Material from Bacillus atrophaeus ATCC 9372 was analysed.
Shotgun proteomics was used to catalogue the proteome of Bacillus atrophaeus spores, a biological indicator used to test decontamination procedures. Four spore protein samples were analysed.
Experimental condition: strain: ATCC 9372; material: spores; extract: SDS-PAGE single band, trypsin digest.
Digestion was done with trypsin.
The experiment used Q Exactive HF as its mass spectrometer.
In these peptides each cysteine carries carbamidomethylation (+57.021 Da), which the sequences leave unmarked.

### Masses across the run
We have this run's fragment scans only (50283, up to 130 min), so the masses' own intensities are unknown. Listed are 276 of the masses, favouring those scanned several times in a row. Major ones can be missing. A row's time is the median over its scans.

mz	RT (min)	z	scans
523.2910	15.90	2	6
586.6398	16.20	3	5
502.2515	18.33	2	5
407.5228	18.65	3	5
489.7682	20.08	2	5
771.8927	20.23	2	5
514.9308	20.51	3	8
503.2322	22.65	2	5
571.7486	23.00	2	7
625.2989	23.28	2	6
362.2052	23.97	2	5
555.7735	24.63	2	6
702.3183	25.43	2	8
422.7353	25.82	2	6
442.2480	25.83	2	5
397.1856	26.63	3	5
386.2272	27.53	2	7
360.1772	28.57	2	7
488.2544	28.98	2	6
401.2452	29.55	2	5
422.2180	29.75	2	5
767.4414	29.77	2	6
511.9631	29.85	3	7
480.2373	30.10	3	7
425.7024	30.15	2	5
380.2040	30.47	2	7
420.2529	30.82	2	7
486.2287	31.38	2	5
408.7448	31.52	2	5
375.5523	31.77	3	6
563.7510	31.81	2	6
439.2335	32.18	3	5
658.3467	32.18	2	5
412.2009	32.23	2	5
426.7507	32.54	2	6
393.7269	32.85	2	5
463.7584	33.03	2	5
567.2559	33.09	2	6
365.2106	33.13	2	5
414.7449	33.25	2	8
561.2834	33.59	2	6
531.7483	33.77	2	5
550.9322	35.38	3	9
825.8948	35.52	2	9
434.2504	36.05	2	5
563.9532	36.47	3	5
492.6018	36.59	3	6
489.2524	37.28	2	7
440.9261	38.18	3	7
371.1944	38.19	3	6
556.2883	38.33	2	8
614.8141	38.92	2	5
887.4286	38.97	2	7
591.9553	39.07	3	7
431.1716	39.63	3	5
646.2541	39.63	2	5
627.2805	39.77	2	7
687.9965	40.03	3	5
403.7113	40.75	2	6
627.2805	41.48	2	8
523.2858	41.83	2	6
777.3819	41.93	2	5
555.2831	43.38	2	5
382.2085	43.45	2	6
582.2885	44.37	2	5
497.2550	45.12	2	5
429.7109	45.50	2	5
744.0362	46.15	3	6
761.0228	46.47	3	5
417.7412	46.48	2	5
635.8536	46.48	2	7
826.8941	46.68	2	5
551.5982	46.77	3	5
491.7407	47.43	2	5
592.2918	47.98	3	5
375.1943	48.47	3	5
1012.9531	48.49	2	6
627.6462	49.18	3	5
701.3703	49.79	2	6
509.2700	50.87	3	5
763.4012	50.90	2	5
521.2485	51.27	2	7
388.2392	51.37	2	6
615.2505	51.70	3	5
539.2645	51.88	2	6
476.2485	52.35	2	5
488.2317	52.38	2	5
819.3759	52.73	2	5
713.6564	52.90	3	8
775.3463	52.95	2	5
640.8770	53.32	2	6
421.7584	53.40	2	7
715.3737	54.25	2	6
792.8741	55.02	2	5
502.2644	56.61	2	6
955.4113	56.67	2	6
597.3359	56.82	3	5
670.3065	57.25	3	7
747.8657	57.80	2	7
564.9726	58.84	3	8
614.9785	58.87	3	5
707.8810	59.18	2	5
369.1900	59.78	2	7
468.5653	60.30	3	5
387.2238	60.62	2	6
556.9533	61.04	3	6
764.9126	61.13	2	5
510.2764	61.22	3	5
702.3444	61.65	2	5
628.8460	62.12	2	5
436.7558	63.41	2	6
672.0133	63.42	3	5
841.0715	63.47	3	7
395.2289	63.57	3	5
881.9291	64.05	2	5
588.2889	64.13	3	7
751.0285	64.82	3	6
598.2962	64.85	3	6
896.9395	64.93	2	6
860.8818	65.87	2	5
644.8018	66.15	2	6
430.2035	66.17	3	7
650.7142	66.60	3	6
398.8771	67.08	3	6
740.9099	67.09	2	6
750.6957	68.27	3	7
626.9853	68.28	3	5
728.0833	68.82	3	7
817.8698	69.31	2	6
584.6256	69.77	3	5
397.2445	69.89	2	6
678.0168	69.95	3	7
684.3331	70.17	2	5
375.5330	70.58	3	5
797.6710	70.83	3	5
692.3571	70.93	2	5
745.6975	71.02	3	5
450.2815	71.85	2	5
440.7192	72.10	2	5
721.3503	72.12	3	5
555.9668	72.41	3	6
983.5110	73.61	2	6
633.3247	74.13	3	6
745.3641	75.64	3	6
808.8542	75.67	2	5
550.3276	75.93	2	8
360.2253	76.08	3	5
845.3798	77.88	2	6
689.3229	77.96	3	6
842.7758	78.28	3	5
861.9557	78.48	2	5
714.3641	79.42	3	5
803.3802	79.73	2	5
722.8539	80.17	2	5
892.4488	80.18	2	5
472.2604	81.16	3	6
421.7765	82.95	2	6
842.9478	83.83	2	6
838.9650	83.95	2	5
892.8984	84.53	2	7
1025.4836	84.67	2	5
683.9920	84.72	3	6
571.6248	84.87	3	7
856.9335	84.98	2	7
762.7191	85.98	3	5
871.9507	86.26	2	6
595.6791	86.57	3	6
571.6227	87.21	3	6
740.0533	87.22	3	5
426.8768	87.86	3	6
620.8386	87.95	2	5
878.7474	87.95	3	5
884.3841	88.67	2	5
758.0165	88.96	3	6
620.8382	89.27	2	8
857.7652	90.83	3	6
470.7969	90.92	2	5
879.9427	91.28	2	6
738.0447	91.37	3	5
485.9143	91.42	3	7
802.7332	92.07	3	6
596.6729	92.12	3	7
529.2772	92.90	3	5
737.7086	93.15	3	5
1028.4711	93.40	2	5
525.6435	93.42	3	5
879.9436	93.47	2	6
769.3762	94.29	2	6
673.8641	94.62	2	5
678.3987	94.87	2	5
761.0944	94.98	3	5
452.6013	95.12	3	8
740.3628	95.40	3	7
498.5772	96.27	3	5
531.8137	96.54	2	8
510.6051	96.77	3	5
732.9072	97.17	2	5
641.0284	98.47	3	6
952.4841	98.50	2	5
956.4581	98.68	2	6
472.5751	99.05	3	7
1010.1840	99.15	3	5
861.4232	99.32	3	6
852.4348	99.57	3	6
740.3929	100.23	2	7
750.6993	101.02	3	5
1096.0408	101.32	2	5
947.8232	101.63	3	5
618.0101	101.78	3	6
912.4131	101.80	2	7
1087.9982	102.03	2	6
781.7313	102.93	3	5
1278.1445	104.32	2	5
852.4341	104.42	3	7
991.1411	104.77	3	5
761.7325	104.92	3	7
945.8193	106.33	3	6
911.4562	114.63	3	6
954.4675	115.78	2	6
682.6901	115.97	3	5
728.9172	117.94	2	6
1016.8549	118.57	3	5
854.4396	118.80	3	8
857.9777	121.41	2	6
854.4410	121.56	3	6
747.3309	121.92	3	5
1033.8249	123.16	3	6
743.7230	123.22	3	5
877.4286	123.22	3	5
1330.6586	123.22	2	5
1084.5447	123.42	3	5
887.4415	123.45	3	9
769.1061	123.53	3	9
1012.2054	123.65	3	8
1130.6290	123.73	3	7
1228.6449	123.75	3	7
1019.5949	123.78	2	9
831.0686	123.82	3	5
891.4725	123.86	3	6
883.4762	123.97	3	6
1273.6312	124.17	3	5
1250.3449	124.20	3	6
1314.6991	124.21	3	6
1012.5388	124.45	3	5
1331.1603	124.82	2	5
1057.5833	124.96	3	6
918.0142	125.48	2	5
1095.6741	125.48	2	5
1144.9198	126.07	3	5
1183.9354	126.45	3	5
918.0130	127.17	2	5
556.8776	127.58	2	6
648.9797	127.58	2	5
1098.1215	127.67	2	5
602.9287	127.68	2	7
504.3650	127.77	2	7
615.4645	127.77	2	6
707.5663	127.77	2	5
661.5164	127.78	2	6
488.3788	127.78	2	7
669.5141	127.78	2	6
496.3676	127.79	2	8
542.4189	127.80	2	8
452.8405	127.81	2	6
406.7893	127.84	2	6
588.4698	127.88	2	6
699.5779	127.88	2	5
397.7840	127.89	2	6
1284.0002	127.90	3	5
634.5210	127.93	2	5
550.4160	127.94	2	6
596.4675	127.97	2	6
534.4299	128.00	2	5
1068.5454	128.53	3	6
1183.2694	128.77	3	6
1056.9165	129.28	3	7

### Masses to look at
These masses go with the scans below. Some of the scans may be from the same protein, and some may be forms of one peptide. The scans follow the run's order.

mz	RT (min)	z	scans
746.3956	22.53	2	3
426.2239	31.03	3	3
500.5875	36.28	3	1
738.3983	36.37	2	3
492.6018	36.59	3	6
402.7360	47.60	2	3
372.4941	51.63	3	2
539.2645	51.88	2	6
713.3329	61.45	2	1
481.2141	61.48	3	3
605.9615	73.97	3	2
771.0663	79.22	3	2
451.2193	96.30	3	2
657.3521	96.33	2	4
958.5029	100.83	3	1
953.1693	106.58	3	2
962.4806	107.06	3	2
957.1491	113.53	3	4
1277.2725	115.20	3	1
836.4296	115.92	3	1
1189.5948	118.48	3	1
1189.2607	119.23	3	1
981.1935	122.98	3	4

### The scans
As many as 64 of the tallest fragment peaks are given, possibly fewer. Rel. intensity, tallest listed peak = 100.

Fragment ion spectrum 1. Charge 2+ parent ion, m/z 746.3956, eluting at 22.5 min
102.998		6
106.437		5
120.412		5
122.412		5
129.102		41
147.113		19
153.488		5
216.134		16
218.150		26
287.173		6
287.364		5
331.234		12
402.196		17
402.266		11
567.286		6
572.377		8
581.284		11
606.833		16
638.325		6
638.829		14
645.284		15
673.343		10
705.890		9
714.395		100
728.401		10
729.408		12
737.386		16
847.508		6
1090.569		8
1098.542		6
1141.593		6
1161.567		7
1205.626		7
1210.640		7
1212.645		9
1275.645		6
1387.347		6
Marked peaks: y1 +K at 147.113, y2 +A at 218.150, y3 +L at 331.234, y4 +A at 402.266, y6 +GI at 572.377, y8 +KM[Oxidation] at 847.508, y11 +DQD at 1205.626, y12++ +A at 638.829, b2 +SK at 216.134, b3 +A at 287.173, b4 +D at 402.196, b6 +QD at 645.284, b11 at 1161.567, b11++ at 581.284, b13++ +LA at 673.343, y1-H2O at 129.102, y12-CH4SO++ at 606.833, b12-CH4SO at 1210.640, parent-CH4SO++ at 714.395, parent-H2O++ at 737.386
Match: SKADQDKM[Oxidation]GIALAK - firm
From: Elongation factor G (fusA, A0ABN3ZF15)

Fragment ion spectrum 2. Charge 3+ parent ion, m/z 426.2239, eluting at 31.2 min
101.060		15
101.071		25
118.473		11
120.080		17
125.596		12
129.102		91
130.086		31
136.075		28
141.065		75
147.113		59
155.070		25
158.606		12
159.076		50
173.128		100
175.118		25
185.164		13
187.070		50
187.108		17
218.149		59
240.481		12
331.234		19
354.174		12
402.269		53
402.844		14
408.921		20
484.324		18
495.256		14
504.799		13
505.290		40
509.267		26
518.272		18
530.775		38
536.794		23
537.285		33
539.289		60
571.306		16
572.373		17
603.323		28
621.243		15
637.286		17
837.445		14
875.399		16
Against scan 1, the neutral mass is about 215.13 Da lighter. The peaks in common include that scan's y1, y2, y3, y4 and y6. Moved by the same mass: scan 1's b4 to 187.070 (b2 here).
Marked peaks: y1 +K at 147.113, y2 +A at 218.149, y3 +L at 331.234, y4 +A at 402.269, y6 +GI at 572.373, b2 +AD at 187.070, b8 at 875.399, y1-H2O at 129.102, y1-NH3 at 130.086, y10-H2O++ at 536.794, y10-NH3++ at 537.285, a2 at 159.076, immonium Q at 101.071
Match: ADQDKM[Oxidation]GIALAK - firm
From: Elongation factor G (fusA, A0ABN3ZF15)

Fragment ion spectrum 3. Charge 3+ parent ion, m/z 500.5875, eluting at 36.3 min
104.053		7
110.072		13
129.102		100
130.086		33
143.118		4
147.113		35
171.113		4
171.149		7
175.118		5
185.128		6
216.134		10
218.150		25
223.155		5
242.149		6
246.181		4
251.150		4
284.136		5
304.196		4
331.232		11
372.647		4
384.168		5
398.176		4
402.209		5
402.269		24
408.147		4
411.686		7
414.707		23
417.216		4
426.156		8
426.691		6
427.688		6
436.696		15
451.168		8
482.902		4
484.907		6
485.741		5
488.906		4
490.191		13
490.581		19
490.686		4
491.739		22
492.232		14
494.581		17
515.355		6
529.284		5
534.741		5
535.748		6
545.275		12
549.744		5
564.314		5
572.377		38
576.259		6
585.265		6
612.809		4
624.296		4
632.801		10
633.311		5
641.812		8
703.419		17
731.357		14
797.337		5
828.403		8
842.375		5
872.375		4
Compared with scan 1, this peptide measures about 7.96 Da heavier. The peaks in common include scan 1's b2, y1, y2, y3, y4 and y6. Moved by the same mass, divided by the ion's charge: scan 1's b11++ to 585.265.
Marked peaks: y1 +K at 147.113, y2 +A at 218.150, y3 +L at 331.232, y4 +A at 402.269, y5 +I at 515.355, y6 +G at 572.377, y7 +M at 703.419, b2 +SK at 216.134, b4 +AD[Cation:Al] at 426.156, b7 +QDK at 797.337, b10++ +MGI at 549.744, b11++ +A at 585.265, b12++ +L at 641.812, y1-H2O at 129.102, y1-NH3 at 130.086, y10-NH3++ at 529.284, b4-H2O at 408.147, b11-H2O++ at 576.259, b12-H2O++ at 632.801, parent-H2O+++ at 494.581, internal GI-CO at 143.118, internal GI at 171.113, internal IA at 185.128, internal GIA at 242.149, immonium M at 104.053
Match: SKADQDKMGIALAK + an aluminium ion in place of three protons (+23.958 Da) (site open) - good
From: Elongation factor G (fusA, A0ABN3ZF15)

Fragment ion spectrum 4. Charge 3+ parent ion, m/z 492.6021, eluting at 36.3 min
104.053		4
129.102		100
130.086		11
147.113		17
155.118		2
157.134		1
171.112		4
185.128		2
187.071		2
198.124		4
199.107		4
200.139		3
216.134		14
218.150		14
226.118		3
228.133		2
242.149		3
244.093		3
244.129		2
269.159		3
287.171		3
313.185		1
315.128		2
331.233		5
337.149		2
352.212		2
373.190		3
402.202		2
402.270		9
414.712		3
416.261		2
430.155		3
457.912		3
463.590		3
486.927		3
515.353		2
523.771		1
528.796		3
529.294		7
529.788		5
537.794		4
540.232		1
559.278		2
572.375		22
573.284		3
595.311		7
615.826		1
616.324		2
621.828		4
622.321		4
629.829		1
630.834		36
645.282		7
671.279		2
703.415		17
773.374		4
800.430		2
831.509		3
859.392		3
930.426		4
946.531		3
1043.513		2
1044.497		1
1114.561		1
Relative to scan 1, this peptide measures about 15.99 Da lighter. The peaks in common include scan 1's b2, b3, b6, y1, y2, y3, y4 and y6. Moved by the same mass, divided by the ion's charge: scan 1's b11++ to 573.284, y8 to 831.509, y12++ to 630.834.
Marked peaks: y1 +K at 147.113, y2 +A at 218.150, y3 +L at 331.233, y4 +A at 402.270, y5 +I at 515.353, y6 +G at 572.375, y7 +M at 703.415, y7++ at 352.212, y8 +K at 831.509, y8++ at 416.261, y9 +D at 946.531, y11++ +DQ at 595.311, y12++ +A at 630.834, y13+++ +K at 463.590, b2 +SK at 216.134, b3 +A at 287.171, b6 +DQD at 645.282, b7 +K at 773.374, b11++ at 573.284, b12++ +L at 629.829, y1-H2O at 129.102, y1-NH3 at 130.086, y2-H2O at 200.139, y10-H2O++ at 528.796, y10-NH3++ at 529.294, y12-H2O++ at 621.828, y12-NH3++ at 622.321, b2-H2O at 198.124, b2-NH3 at 199.107, b3-H2O at 269.159, parent-NH3+++ at 486.927, internal IA-CO at 157.134, internal GI at 171.112, internal IA at 185.128, internal AD at 187.071, internal GIA at 242.149, internal DQ at 244.093, internal DK at 244.129, internal ADQ at 315.128, internal MGIA at 373.190, internal ADQD at 430.155, immonium M at 104.053
Match: SKADQDKMGIALAK - firm
From: Elongation factor G (fusA, A0ABN3ZF15)

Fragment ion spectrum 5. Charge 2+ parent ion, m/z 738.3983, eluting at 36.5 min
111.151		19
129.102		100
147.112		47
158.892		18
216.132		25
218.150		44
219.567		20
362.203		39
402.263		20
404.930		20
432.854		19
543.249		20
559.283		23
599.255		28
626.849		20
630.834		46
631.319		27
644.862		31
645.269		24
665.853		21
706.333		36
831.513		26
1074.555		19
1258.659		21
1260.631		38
The same neutral mass as scan 4, at another charge and at about the same time. Recurring here: that scan's b2, y1, y2, y4, y8 and y12++.
Marked peaks: y1 +K at 147.112, y2 +A at 218.150, y4 +AL at 402.263, y8 at 831.513, y12++ at 630.834, b2 +SK at 216.132, b12 at 1258.659, y1-H2O at 129.102
Match: SKADQDKMGIALAK - good
From: Elongation factor G (fusA, A0ABN3ZF15)

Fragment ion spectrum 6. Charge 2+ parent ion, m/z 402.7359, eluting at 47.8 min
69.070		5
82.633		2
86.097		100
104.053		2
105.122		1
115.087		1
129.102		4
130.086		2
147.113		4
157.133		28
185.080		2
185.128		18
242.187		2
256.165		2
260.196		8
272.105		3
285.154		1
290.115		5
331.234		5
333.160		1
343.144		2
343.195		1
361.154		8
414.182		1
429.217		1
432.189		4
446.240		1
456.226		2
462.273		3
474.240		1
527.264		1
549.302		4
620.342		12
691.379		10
Marked peaks: y1 +K at 147.113, y2 +L at 260.196, y3 +A at 331.234, y4 +M at 462.273, y5 +S at 549.302, y6 +A at 620.342, y7 +A at 691.379, b2 +IA at 185.128, b3 +A at 256.165, b4 +S at 343.195, b5 +M at 474.240, y1-H2O at 129.102, y1-NH3 at 130.086, y2-H2O at 242.187, b5-H2O at 456.226, b6-H2O at 527.264, a2 at 157.133, a5 at 446.240, internal ASM-H2O at 272.105, internal ASM at 290.115, internal AASM at 361.154, immonium L/I at 86.097, immonium M at 104.053
Match: IAASMALK - firm
From: Elongation factor G (fusA, A0ABN3ZF15)

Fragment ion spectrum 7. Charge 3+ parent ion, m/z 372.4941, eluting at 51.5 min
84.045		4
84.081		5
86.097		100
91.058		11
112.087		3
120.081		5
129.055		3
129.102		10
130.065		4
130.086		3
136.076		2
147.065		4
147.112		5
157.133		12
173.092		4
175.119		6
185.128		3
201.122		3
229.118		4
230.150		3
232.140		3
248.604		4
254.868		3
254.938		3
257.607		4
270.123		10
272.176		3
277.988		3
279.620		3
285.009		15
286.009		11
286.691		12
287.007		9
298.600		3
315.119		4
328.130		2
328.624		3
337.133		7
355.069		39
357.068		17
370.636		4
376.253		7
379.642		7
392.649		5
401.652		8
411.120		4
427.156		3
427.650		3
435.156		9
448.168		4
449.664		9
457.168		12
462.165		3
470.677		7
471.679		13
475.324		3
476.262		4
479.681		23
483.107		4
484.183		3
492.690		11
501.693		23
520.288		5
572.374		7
Marked peaks: y1 +R at 175.119, y4 +PTF at 520.288, y5++ +D[Cation:Ca] at 337.133, y6++ +E at 401.652, y8++ +AE at 501.693, b2 +LA at 185.128, y5-H2O++ at 328.130, y5-NH3++ at 328.624, y6-H2O++ at 392.649, y7-H2O++ at 457.168, y8-H2O++ at 492.690, a2 at 157.133, immonium E-H2O at 84.045, immonium L/I at 86.097, immonium R-NH3 at 112.087, immonium F at 120.081
Match: LAEEDPTFR + a calcium ion in place of two protons (+37.947 Da) (site open) - good
From: Elongation factor G (fusA, A0ABN3ZF15)

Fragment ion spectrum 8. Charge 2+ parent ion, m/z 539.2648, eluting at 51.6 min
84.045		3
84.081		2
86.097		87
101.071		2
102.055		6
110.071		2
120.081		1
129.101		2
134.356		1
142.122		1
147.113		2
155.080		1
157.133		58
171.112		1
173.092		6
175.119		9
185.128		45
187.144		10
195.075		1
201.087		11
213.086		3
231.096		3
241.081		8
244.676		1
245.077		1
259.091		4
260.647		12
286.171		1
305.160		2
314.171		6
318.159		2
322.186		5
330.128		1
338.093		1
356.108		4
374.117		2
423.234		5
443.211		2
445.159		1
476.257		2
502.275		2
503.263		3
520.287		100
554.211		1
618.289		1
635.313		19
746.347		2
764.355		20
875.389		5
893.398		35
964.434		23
Relative to scan 7, the neutral mass is about 37.95 Da lighter. Shared peaks include that scan's b2, y1 and y4. Shifted by that mass, divided by the ion's charge: scan 7's y5++ to 318.159.
Marked peaks: y1 +R at 175.119, y2 +F at 322.186, y3 +T at 423.234, y4 +P at 520.287, y4++ at 260.647, y5 +D at 635.313, y5++ at 318.159, y6 +E at 764.355, y7 +E at 893.398, y8 +A at 964.434, b2 +LA at 185.128, b3 +E at 314.171, b4 +E at 443.211, y2-NH3 at 305.160, y4-H2O at 502.275, y4-NH3 at 503.263, y5-NH3 at 618.289, y6-H2O at 746.347, y7-H2O at 875.389, a2 at 157.133, internal AE-CO at 173.092, internal AE at 201.087, internal DP at 213.086, internal EE-CO at 231.096, internal EE-H2O at 241.081, internal ED at 245.077, internal EE at 259.091, internal AEE at 330.128, internal EED-H2O at 356.108, internal EED at 374.117, immonium E-H2O at 84.045, immonium L/I at 86.097, immonium E at 102.055, immonium F at 120.081
Match: LAEEDPTFR - firm
From: Elongation factor G (fusA, A0ABN3ZF15)

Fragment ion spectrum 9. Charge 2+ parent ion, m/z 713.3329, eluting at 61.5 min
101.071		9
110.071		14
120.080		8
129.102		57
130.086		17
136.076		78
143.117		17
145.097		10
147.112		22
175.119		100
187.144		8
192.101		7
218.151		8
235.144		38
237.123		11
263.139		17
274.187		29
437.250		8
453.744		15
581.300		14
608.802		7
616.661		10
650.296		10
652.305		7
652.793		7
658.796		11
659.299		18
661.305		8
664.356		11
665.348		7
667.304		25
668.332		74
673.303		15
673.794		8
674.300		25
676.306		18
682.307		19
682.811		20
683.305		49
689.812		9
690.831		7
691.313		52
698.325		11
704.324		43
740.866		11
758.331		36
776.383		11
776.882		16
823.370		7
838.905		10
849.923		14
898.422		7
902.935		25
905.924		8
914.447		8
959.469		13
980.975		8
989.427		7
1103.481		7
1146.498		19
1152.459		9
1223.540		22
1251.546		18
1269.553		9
Marked peaks: y1 +R at 175.119, y2 +V at 274.187, y3 +Y at 437.250, y5 +GS at 581.300, y6 +S at 668.332, b2 +VY at 263.139, b7 at 758.331, b12 at 1251.546, y11-NH3 at 1146.498, a2 at 235.144, parent-H2O++ at 704.324, immonium Y at 136.076
Match: VYSGTLDSGSYVR + a sodium ion in place of a proton (+21.982 Da) (site open) - good
From: Elongation factor G (fusA, A0ABN3ZF15)

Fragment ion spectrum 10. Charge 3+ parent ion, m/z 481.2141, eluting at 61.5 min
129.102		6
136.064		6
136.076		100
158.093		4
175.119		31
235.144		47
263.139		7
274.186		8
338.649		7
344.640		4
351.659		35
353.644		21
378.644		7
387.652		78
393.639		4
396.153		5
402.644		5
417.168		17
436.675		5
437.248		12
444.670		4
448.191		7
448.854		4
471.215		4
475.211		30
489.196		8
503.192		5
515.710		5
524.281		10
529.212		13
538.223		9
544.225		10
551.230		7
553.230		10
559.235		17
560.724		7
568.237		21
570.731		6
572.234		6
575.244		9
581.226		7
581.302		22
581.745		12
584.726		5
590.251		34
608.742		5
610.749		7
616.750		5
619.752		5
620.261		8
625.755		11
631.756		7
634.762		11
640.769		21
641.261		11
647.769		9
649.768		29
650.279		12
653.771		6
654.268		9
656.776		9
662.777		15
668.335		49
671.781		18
Relative to scan 9, the neutral mass is about 15.97 Da heavier. Recurring here: that scan's b2, y1, y2, y3, y5 and y6.
Marked peaks: y1 +R at 175.119, y2 +V at 274.186, y3 +Y at 437.248, y4 +S at 524.281, y5 +G at 581.302, y6 +S at 668.335, y11++ at 590.251, y12++ +Y at 671.781, y12+++ at 448.191, b2 +VY at 263.139, y1-NH3 at 158.093, y7-NH3++ at 402.644, y10-NH3++ at 538.223, y12-H2O++ at 662.777, a2 at 235.144, parent-H2O+++ at 475.211, immonium Y at 136.076
Match: VYSGTLDSGSYVR and a calcium ion in place of two protons (+37.947 Da), position not fixed by the fragments - good
From: Elongation factor G (fusA, A0ABN3ZF15)

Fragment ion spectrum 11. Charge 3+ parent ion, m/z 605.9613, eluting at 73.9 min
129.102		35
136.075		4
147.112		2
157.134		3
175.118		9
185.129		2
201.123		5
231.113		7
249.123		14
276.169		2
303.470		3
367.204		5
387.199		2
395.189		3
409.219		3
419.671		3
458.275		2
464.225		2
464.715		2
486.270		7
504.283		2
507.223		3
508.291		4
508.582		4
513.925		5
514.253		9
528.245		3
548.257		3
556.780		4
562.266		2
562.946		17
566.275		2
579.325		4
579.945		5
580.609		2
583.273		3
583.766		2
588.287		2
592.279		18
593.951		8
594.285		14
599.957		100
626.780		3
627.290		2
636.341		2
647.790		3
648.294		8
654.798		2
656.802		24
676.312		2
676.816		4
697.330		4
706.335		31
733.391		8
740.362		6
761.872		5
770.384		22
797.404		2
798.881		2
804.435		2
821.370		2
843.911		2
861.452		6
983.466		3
Marked peaks: y1 +R at 175.118, y3 +AY at 409.219, y4 +V at 508.291, y5 +Q at 636.341, y6 +P at 733.391, y6++ at 367.204, y7 +A at 804.435, y8 +G at 861.452, y12++ at 656.802, y13++ +V at 706.335, y14++ +K at 770.384, y14+++ at 513.925, y15++ +F at 843.911, y15+++ at 562.946, b4 at 504.283, b12++ at 654.798, b15++ +VAY at 821.370, y12-H2O++ at 647.790, y12-NH3++ at 648.294, y13-H2O++ at 697.330, y14-NH3++ at 761.872, b3-H2O at 387.199, b4-H2O at 486.270, b7-H2O++ at 419.671, a2 at 249.123, parent-H2O+++ at 599.957, internal FK at 276.169, immonium Y at 136.075
Match: EFKVEANVGAPQVAYR + a calcium ion in place of two protons (+37.947 Da) (site open) - good
From: Elongation factor G (fusA, A0ABN3ZF15)

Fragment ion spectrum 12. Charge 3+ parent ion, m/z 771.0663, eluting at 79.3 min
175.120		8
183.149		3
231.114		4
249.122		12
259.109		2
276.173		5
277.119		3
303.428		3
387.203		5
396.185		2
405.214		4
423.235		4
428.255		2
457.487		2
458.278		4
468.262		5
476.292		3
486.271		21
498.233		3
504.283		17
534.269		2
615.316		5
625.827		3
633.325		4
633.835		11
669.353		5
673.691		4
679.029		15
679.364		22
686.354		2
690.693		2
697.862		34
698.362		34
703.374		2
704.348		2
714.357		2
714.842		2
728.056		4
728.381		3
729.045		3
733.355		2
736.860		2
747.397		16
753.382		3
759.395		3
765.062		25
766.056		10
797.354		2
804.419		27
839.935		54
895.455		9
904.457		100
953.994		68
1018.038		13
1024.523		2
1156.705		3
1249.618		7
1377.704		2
Relative to scan 11, this peptide measures about 495.31 Da heavier. Shared peaks include scan 11's b4 and y1. Shifted by that mass, divided by the ion's charge: scan 11's y12++ to 904.457 (y16++ here), y13++ to 953.994 (y17++ here), y14++ to 1018.038 (y18++ here), y14+++ to 679.029 (y18+++ here), y15+++ to 728.056 (y19+++ here).
Marked peaks: y1 +R at 175.120, y3 +TF at 423.235, y10++ at 633.835, y11++ +A at 669.353, y12++ +G at 697.862, y13++ +V at 747.397, y14++ +N at 804.419, y15++ +A at 839.935, y16++ +E at 904.457, y17++ +V at 953.994, y18++ +K at 1018.038, y18+++ at 679.029, y19+++ +F at 728.056, b2 +EF at 277.119, b3 +K at 405.214, b4 +V at 504.283, b5 +E at 633.325, y4-H2O at 534.269, y8-NH3 at 1024.523, y12-NH3 at 1377.704, y16-H2O++ at 895.455, b2-H2O at 259.109, b3-H2O at 387.203, b4-H2O at 486.271, b5-H2O at 615.316, b6-H2O at 686.354, a2 at 249.122, parent-H2O+++ at 765.062, internal FK at 276.173, y18+++ isotope at 679.364, y12++ isotope at 698.362
Match: EFKVEANVGAPQVAYRETFR - firm
From: Elongation factor G (fusA, A0ABN3ZF15)

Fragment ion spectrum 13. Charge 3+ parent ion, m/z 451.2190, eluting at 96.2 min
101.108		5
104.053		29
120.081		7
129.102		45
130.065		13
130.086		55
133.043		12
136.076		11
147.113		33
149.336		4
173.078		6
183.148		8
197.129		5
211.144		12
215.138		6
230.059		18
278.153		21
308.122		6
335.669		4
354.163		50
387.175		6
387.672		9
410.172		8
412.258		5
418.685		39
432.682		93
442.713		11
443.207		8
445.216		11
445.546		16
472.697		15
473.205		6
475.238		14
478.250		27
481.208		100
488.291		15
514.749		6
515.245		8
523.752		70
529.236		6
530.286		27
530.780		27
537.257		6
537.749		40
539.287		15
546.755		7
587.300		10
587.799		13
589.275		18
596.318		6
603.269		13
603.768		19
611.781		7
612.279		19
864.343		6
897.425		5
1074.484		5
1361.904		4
Marked peaks: y1 +K at 147.113, y2 +M at 278.153, y4 +PI at 488.291, y9++ at 539.287, y10++ +N at 596.318, b9 at 1074.484, y1-H2O at 129.102, y1-NH3 at 130.086, y9-H2O++ at 530.286, y9-NH3++ at 530.780, y10-H2O++ at 587.300, y10-NH3++ at 587.799, a1 at 133.043, parent-H2O+++ at 445.216, parent-NH3+++ at 445.546, immonium K at 101.108, immonium M at 104.053
Match: CNPVLLEPIMK plus a calcium ion in place of two protons (+37.947 Da), site not determined - good
From: Elongation factor G (fusA, A0ABN3ZF15)

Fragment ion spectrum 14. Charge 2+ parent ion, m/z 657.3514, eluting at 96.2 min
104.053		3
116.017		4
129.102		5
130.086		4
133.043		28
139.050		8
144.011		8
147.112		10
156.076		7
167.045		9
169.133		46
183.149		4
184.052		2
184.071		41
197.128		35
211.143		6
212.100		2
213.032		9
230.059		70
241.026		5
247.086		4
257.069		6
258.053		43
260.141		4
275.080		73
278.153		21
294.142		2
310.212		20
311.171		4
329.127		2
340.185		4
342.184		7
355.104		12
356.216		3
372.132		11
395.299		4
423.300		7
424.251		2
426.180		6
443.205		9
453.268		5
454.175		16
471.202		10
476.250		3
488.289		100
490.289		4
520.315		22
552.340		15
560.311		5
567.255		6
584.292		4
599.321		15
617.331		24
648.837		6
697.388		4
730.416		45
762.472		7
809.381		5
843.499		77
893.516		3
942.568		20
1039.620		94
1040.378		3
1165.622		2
Compared with scan 13, this peptide measures about 37.95 Da lighter. Recurring here: scan 13's y1, y2 and y4. Shifted by that mass, divided by the ion's charge: that scan's y9++ to 520.315.
Marked peaks: y1 +K at 147.112, y2 +M at 278.153, y4 +PI at 488.289, y5 +E at 617.331, y6 +L at 730.416, y7 +L at 843.499, y8 +V at 942.568, y9 +P at 1039.620, y9++ at 520.315, b2 +CN at 275.080, b3 +P at 372.132, b4 +V at 471.202, y1-H2O at 129.102, y1-NH3 at 130.086, y2-H2O at 260.141, y5-H2O at 599.321, b2-H2O at 257.069, b2-NH3 at 258.053, b3-NH3 at 355.104, b4-NH3 at 454.175, b5-NH3 at 567.255, b7-NH3 at 809.381, a1 at 133.043, a2 at 247.086, a4 at 443.205, parent-NH3++ at 648.837, internal PV-CO at 169.133, internal PI-CO at 183.149, internal PV at 197.128, internal PI at 211.143, internal PVL at 310.212, internal NPV at 311.171, internal LEP at 340.185, internal PIM at 342.184, internal LLE at 356.216, internal NPVL at 424.251, internal LLEP at 453.268, internal PVLLE at 552.340, immonium M at 104.053
Match: CNPVLLEPIMK - firm
From: Elongation factor G (fusA, A0ABN3ZF15)

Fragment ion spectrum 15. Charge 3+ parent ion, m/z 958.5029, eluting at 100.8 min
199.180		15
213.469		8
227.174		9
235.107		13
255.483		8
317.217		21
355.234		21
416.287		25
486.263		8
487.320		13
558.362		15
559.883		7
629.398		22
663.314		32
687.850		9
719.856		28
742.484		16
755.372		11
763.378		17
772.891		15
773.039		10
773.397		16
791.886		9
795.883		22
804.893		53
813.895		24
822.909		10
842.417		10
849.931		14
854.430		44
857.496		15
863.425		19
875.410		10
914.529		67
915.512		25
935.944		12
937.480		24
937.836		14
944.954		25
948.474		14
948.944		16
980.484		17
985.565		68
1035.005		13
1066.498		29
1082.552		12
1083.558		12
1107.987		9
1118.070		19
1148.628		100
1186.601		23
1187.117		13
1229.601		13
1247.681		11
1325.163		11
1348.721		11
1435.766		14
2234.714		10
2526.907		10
Marked peaks: y3 +GLK at 317.217, y4 +V at 416.287, y5 +A at 487.320, y6 +A at 558.362, y7 +A at 629.398, y8 +I at 742.484, y9 +D at 857.496, y10 +G at 914.529, y11 +A at 985.565, y12 +Y at 1148.628, y13 +V at 1247.681, y14 +T at 1348.721, y15 +S at 1435.766, y21++ at 1082.552, y22++ +A at 1118.070, y23++ +H at 1186.601, b2 +IL at 227.174, b3 +Q at 355.234, b11++ at 663.314, b12++ +I at 719.856, b13++ +S at 763.378, b14++ +T at 813.895, b15++ +V at 863.425, b16++ +Y at 944.954, b17++ +A at 980.484, b19++ +GD at 1066.498, b23++ at 1229.601, b14-H2O++ at 804.893, b15-H2O++ at 854.430, b16-H2O++ at 935.944, a2 at 199.180, internal YA at 235.107
Match: ILQM[Oxidation]HANSREEISTVYAGDIAAAVGLK - firm
From: Elongation factor G (fusA, A0ABN3ZF15)

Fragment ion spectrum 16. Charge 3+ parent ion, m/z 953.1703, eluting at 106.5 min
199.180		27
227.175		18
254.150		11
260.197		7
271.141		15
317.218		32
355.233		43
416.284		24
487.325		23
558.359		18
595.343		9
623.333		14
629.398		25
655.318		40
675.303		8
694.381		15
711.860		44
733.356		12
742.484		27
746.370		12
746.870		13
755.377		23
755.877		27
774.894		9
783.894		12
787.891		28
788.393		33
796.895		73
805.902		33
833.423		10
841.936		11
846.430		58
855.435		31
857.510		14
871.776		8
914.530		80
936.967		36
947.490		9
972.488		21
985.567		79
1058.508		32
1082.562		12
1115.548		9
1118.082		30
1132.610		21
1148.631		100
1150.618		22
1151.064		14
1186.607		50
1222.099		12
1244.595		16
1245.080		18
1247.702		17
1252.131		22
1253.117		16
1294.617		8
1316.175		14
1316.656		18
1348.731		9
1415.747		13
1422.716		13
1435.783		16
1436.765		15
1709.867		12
Relative to scan 15, the neutral mass is about 16.00 Da lighter. Recurring here: that scan's y11, y12, y13, y14, y15, y21++, y22++ and y23++. Moved by the same mass, divided by the ion's charge: scan 15's b11++ to 655.318, b12++ to 711.860, b13++ to 755.377, b14++ to 805.902, b15++ to 855.435.
Marked peaks: y2 +LK at 260.197, y3 +G at 317.218, y4 +V at 416.284, y5 +A at 487.325, y6 +A at 558.359, y7 +A at 629.398, y8 +I at 742.484, y9 +D at 857.510, y10 +G at 914.530, y11 +A at 985.567, y12 +Y at 1148.631, y13 +V at 1247.702, y14 +T at 1348.731, y15 +S at 1435.783, y21++ at 1082.562, y22++ +A at 1118.082, y23++ +H at 1186.607, y24++ +M at 1252.131, y25++ +Q at 1316.175, b2 +IL at 227.175, b3 +Q at 355.233, b5 +MH at 623.333, b11++ at 655.318, b12 +I at 1422.716, b12++ at 711.860, b13++ +S at 755.377, b14++ +T at 805.902, b15 +V at 1709.867, b15++ at 855.435, b16++ +Y at 936.967, b17++ +A at 972.488, b19++ +GD at 1058.508, b13-H2O++ at 746.370, b13-NH3++ at 746.870, b14-H2O++ at 796.895, b15-H2O++ at 846.430, a2 at 199.180, a5 at 595.343, parent-NH3+++ at 947.490, b13++ isotope at 755.877
Match: ILQMHANSREEISTVYAGDIAAAVGLK - firm
From: Elongation factor G (fusA, A0ABN3ZF15)

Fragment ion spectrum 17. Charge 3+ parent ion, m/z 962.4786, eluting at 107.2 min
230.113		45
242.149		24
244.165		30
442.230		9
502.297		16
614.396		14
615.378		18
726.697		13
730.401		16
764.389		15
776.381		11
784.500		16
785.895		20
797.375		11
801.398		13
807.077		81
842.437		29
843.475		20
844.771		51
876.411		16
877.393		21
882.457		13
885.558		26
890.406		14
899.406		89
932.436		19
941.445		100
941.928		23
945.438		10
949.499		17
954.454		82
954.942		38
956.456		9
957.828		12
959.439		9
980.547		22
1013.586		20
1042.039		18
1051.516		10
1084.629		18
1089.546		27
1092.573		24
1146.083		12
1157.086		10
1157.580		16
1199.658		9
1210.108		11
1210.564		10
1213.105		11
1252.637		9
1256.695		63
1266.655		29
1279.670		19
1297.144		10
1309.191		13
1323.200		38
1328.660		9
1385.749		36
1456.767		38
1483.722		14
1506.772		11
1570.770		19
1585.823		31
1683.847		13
Marked peaks: y4 at 502.297, y5 +I at 615.378, y6 +D at 730.401, y8 +HL at 980.547, y14 at 1570.770, y14++ at 785.895, y15 +I at 1683.847, y15++ at 842.437, y17++ +TI at 949.499, y19++ +GQ at 1042.039, y20++ +T at 1092.573, y21++ +E at 1157.086, y24++ +TNQ at 1328.660, b2 +TQ at 230.113, y21++ isotope at 1157.580
Match: TQTNQETGQTIISGM[Oxidation]GELHLDIIVDR - good
From: Elongation factor G (fusA, A0ABN3ZF15)

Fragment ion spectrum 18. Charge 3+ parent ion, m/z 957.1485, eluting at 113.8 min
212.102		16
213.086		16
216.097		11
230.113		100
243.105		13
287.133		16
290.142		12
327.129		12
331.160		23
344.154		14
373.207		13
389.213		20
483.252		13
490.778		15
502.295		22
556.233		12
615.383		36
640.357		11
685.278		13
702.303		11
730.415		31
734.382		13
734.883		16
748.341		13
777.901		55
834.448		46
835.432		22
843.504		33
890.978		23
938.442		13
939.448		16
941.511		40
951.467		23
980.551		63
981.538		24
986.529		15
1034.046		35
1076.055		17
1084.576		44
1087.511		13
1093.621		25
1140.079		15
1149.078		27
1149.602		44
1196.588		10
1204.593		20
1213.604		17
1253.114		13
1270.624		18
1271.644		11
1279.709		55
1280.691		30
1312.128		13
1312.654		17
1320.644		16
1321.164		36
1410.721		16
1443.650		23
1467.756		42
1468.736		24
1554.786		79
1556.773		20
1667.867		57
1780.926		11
Compared with scan 17, the neutral mass is about 15.99 Da lighter. Shared peaks include scan 17's b2, y4, y5, y6 and y8. Shifted by that mass, divided by the ion's charge: scan 17's y14 to 1554.786, y14++ to 777.901, y15 to 1667.867, y15++ to 834.448, y17++ to 941.511.
Marked peaks: y2 +DR at 290.142, y3 +V at 389.213, y4 +I at 502.295, y5 +I at 615.383, y6 +D at 730.415, y7 +L at 843.504, y8 +H at 980.551, y8++ at 490.778, y9 +L at 1093.621, y11 +GE at 1279.709, y11++ at 640.357, y12 +M at 1410.721, y13 +G at 1467.756, y13++ at 734.382, y14 +S at 1554.786, y14++ at 777.901, y15 +I at 1667.867, y15++ at 834.448, y16++ +I at 890.978, y17++ +T at 941.511, y19++ +GQ at 1034.046, y20++ +T at 1084.576, y21++ +E at 1149.078, y24++ +TNQ at 1320.644, b2 +TQ at 230.113, b3 +T at 331.160, b6 +NQE at 702.303, y20-NH3++ at 1076.055, y21-H2O++ at 1140.079, y22-NH3++ at 1204.593, b2-H2O at 212.102, b2-NH3 at 213.086, b5-NH3 at 556.233, b6-NH3 at 685.278, parent-NH3+++ at 951.467, internal TN at 216.097, internal TGQ at 287.133, internal QTN at 344.154, y13++ isotope at 734.883
Match: TQTNQETGQTIISGMGELHLDIIVDR - firm
From: Elongation factor G (fusA, A0ABN3ZF15)

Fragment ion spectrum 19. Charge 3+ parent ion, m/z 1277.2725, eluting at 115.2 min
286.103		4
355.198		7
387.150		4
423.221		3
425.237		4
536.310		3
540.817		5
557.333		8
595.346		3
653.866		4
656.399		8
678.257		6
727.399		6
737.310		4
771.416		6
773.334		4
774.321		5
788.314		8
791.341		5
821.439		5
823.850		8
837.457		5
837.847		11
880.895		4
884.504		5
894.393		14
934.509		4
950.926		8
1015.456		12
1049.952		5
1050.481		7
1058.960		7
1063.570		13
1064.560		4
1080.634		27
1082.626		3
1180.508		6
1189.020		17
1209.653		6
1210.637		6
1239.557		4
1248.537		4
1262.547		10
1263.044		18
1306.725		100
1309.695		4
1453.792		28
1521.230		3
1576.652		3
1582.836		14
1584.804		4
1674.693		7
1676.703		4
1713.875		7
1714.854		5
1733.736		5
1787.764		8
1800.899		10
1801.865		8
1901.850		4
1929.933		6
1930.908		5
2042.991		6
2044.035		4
Marked peaks: y5 at 557.333, y6 +V at 656.399, y7 +D at 771.416, y8 +I at 884.504, y10 +PV at 1080.634, y10++ at 540.817, y11 +E at 1209.653, y12 +P at 1306.725, y12++ at 653.866, y13 +F at 1453.792, y13++ at 727.399, y14 +E at 1582.836, y15 +M at 1713.875, y16 +S at 1800.899, y17 +E at 1929.933, b7 at 678.257, b8 +L at 791.341, b14++ at 788.314, b15 +V at 1674.693, b15++ at 837.847, b16 +I at 1787.764, b16++ at 894.393, b17++ +L at 950.926, b18++ +E at 1015.456, b19++ +S at 1058.960, b21++ +ME at 1189.020, b22++ +F at 1262.547, y3-H2O at 355.198, y23-NH3++ at 1309.695, b3-H2O at 286.103, b4-H2O at 387.150, b8-H2O at 773.334, b19-H2O++ at 1049.952, b21-NH3++ at 1180.508, internal PEPV at 423.221, internal PVID at 425.237, internal PEPVI at 536.310, internal PVIDVA at 595.346, b22++ isotope at 1263.044
Match: DTSTGDTLCDEKDHVILESMEFPEPVIDVAIEPK - firm
From: Elongation factor G (fusA, A0ABN3ZF15)

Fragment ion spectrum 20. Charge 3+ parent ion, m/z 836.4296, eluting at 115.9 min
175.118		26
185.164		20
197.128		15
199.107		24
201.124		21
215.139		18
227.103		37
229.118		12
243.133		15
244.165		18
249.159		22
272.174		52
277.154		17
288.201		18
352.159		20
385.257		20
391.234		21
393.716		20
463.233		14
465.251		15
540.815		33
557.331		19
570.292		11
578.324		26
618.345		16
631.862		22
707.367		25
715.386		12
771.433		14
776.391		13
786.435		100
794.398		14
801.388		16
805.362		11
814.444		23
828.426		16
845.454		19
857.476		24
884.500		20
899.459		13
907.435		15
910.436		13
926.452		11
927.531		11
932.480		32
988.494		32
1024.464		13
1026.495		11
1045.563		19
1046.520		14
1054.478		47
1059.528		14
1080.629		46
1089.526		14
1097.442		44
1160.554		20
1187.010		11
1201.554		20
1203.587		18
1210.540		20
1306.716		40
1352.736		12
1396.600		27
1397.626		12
Against scan 19, this peptide measures about 1322.53 Da lighter. The peaks in common include scan 19's y5, y7, y8, y10, y10++ and y12. Moved by the same mass: that scan's b15 to 352.159 (b3 here).
Marked peaks: y2 +PK at 244.165, y5 +AIE at 557.331, y7 +DV at 771.433, y8 +I at 884.500, y10 +PV at 1080.629, y10++ at 540.815, y12 +PE at 1306.716, b3 +DHV at 352.159, b4 +I at 465.251, b5 +L at 578.324, b6 +E at 707.367, b7 +S at 794.398, b8++ +M at 463.233, b9 +E at 1054.478, b10 +F at 1201.554, b16++ at 926.452, b7-H2O at 776.391, b8-H2O at 907.435
Match: DHVILESMEFPEPVIDVAIEPK - firm
From: Elongation factor G (fusA, A0ABN3ZF15)

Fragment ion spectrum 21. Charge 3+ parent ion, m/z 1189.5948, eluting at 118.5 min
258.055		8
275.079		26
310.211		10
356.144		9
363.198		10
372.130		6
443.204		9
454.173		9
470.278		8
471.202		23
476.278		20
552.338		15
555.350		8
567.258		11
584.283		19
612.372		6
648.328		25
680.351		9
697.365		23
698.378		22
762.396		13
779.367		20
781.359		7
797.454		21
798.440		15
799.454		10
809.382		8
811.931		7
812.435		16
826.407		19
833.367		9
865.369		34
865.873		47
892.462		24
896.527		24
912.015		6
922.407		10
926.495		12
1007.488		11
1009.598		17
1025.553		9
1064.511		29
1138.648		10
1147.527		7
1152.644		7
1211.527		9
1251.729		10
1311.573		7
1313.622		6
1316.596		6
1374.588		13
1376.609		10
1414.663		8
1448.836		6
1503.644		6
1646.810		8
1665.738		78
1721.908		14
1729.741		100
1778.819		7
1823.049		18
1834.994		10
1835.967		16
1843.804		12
Marked peaks: y3 +TSR at 363.198, y4 +I at 476.278, y6 +GD at 648.328, y7 +M at 779.367, y8 +I at 892.462, y9 +D at 1007.488, y10 +G at 1064.511, y11 +M[Oxidation] at 1211.527, y12 +Y at 1374.588, y13 +E at 1503.644, y15 +PE at 1729.741, y15++ at 865.369, b2 +CN at 275.079, b3 +P at 372.130, b4 +V at 471.202, b5 +L at 584.283, b6 +L at 697.365, b7 +E at 826.407, b13++ at 762.396, b14++ +V at 811.931, b15 +V at 1721.908, b16 +I at 1834.994, y11-CH4SO at 1147.527, y15-CH4SO at 1665.738, y15-CH4SO++ at 833.367, y16-CH4SO at 1778.819, b2-NH3 at 258.055, b4-NH3 at 454.173, b5-NH3 at 567.258, b6-NH3 at 680.351, b7-NH3 at 809.382, a4 at 443.204, internal PVL at 310.211, internal PEE at 356.144, internal PIMK at 470.278, internal PVLLE at 552.338, b14++ isotope at 812.435, y15++ isotope at 865.873
Match: CNPVLLEPIMKVEVVIPEEYM[Oxidation]GDIMGDITSR selected as M+3 - firm
From: Elongation factor G (fusA, A0ABN3ZF15)

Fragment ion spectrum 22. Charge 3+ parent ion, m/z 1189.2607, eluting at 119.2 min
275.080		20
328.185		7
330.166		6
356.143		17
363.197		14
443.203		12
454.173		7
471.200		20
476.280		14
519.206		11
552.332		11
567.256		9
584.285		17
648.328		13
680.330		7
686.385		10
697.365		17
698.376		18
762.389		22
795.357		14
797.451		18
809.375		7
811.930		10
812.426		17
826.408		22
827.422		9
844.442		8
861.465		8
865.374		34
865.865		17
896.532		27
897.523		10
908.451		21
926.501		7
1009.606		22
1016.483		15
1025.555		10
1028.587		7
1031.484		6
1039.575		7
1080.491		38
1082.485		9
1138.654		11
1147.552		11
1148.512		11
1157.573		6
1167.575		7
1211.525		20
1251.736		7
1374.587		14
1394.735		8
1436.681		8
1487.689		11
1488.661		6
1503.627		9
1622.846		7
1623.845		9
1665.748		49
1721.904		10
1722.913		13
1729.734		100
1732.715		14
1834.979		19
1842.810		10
Marked peaks: y3 +TSR at 363.197, y4 +I at 476.280, y6 +GD at 648.328, y7 +M[Oxidation] at 795.357, y8 +I at 908.451, y10 +GD at 1080.491, y11 +M at 1211.525, y12 +Y at 1374.587, y13 +E at 1503.627, y15 +PE at 1729.734, y15++ at 865.374, y16 +I at 1842.810, b2 +CN at 275.080, b4 +PV at 471.200, b5 +L at 584.285, b6 +L at 697.365, b7 +E at 826.408, b10 +PIM at 1167.575, b12 +KV at 1394.735, b13++ +E at 762.389, b14 +V at 1622.846, b14++ at 811.930, b15 +V at 1721.904, b15++ at 861.465, b16 +I at 1834.979, y8-CH4SO at 844.442, b4-NH3 at 454.173, b5-NH3 at 567.256, b6-NH3 at 680.330, b7-NH3 at 809.375, a4 at 443.203, internal VEV at 328.185, internal DIT at 330.166, internal PEE at 356.143, internal PEEY at 519.206, internal PVLLE at 552.332, b14++ isotope at 812.426, b14 isotope at 1623.845, b15 isotope at 1722.913
Match: CNPVLLEPIMKVEVVIPEEYMGDIM[Oxidation]GDITSR selected as M+2 - firm
From: Elongation factor G (fusA, A0ABN3ZF15)

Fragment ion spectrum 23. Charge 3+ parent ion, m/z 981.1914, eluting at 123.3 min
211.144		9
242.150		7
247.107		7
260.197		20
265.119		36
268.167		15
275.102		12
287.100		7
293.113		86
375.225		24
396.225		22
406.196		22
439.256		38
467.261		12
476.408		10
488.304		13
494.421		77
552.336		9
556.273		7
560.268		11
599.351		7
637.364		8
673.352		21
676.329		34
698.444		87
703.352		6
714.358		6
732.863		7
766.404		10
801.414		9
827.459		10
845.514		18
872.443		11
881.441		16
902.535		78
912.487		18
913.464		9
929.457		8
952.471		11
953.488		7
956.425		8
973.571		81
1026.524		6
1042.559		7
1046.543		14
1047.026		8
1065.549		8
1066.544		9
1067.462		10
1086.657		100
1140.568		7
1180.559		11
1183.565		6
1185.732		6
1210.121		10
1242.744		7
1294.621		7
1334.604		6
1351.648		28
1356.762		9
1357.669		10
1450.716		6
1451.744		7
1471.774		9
Marked peaks: y2 +IK at 260.197, y3 +D at 375.225, y4 +I at 488.304, y6 +PL at 698.444, y7 +F at 845.514, y8 +G at 902.535, y9 +A at 973.571, y10 +I at 1086.657, y11 +V at 1185.732, y12 +G at 1242.744, b2 +EY at 293.113, b3 +I at 406.196, b6 +PAV at 673.352, b7 +Q at 801.414, b8 +A at 872.443, b10 +GL at 1042.559, b13 +EDA at 1357.669, b2-H2O at 275.102, b5-H2O at 556.273, a2 at 265.119, internal IP at 211.144, internal AGL at 242.150, internal PAV at 268.167, internal DNG at 287.100, internal PAVQ at 396.225, internal PLID at 439.256, internal PAVQA at 467.261, internal PLIDI at 552.336
Match: EYIPAVQAGLEDALDNGVIAGFPLIDIK - firm
From: Elongation factor G (fusA, A0ABN3ZF15)

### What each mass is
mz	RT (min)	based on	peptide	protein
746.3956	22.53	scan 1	SKADQDKM[Oxidation]GIALAK	fusA
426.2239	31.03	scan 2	ADQDKM[Oxidation]GIALAK	fusA
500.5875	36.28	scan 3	SKADQDKMGIALAK plus an aluminium ion in place of three protons (+23.958 Da), site not determined	fusA
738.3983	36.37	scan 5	SKADQDKMGIALAK	fusA
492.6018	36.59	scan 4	SKADQDKMGIALAK	fusA
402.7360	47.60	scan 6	IAASMALK	fusA
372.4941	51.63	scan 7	LAEEDPTFR with a calcium ion in place of two protons (+37.947 Da) (unlocalised)	fusA
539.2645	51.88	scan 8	LAEEDPTFR	fusA
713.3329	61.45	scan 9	VYSGTLDSGSYVR with a sodium ion in place of a proton (+21.982 Da) (unlocalised)	fusA
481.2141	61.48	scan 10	VYSGTLDSGSYVR with a calcium ion in place of two protons (+37.947 Da); the site is not settled	fusA
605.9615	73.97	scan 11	EFKVEANVGAPQVAYR with a calcium ion in place of two protons (+37.947 Da) (unlocalised)	fusA
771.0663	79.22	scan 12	EFKVEANVGAPQVAYRETFR	fusA
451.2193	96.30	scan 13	CNPVLLEPIMK with a calcium ion in place of two protons (+37.947 Da); the site is not settled	fusA
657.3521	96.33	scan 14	CNPVLLEPIMK	fusA
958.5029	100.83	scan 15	ILQM[Oxidation]HANSREEISTVYAGDIAAAVGLK	fusA
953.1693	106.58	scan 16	ILQMHANSREEISTVYAGDIAAAVGLK	fusA
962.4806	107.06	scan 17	TQTNQETGQTIISGM[Oxidation]GELHLDIIVDR	fusA
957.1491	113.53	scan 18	TQTNQETGQTIISGMGELHLDIIVDR	fusA
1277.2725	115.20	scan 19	DTSTGDTLCDEKDHVILESMEFPEPVIDVAIEPK	fusA
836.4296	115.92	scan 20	DHVILESMEFPEPVIDVAIEPK	fusA
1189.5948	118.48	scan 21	CNPVLLEPIMKVEVVIPEEYM[Oxidation]GDIMGDITSR selected as M+3	fusA
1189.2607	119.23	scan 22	CNPVLLEPIMKVEVVIPEEYMGDIM[Oxidation]GDITSR selected as M+2	fusA
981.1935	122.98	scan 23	EYIPAVQAGLEDALDNGVIAGFPLIDIK	fusA

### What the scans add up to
- Scans 1, 2, 3, 4, 5, 6, 7, 8, 9, 10, 11, 12, 13, 14, 15, 16, 17, 18, 19, 20, 21, 22 and 23: 14 peptides of Elongation factor G (fusA, A0ABN3ZF15). These scans cover residues 329-341, 354-463, 467-486, 535-562, 582-589 and 595-625 of its 692 residues.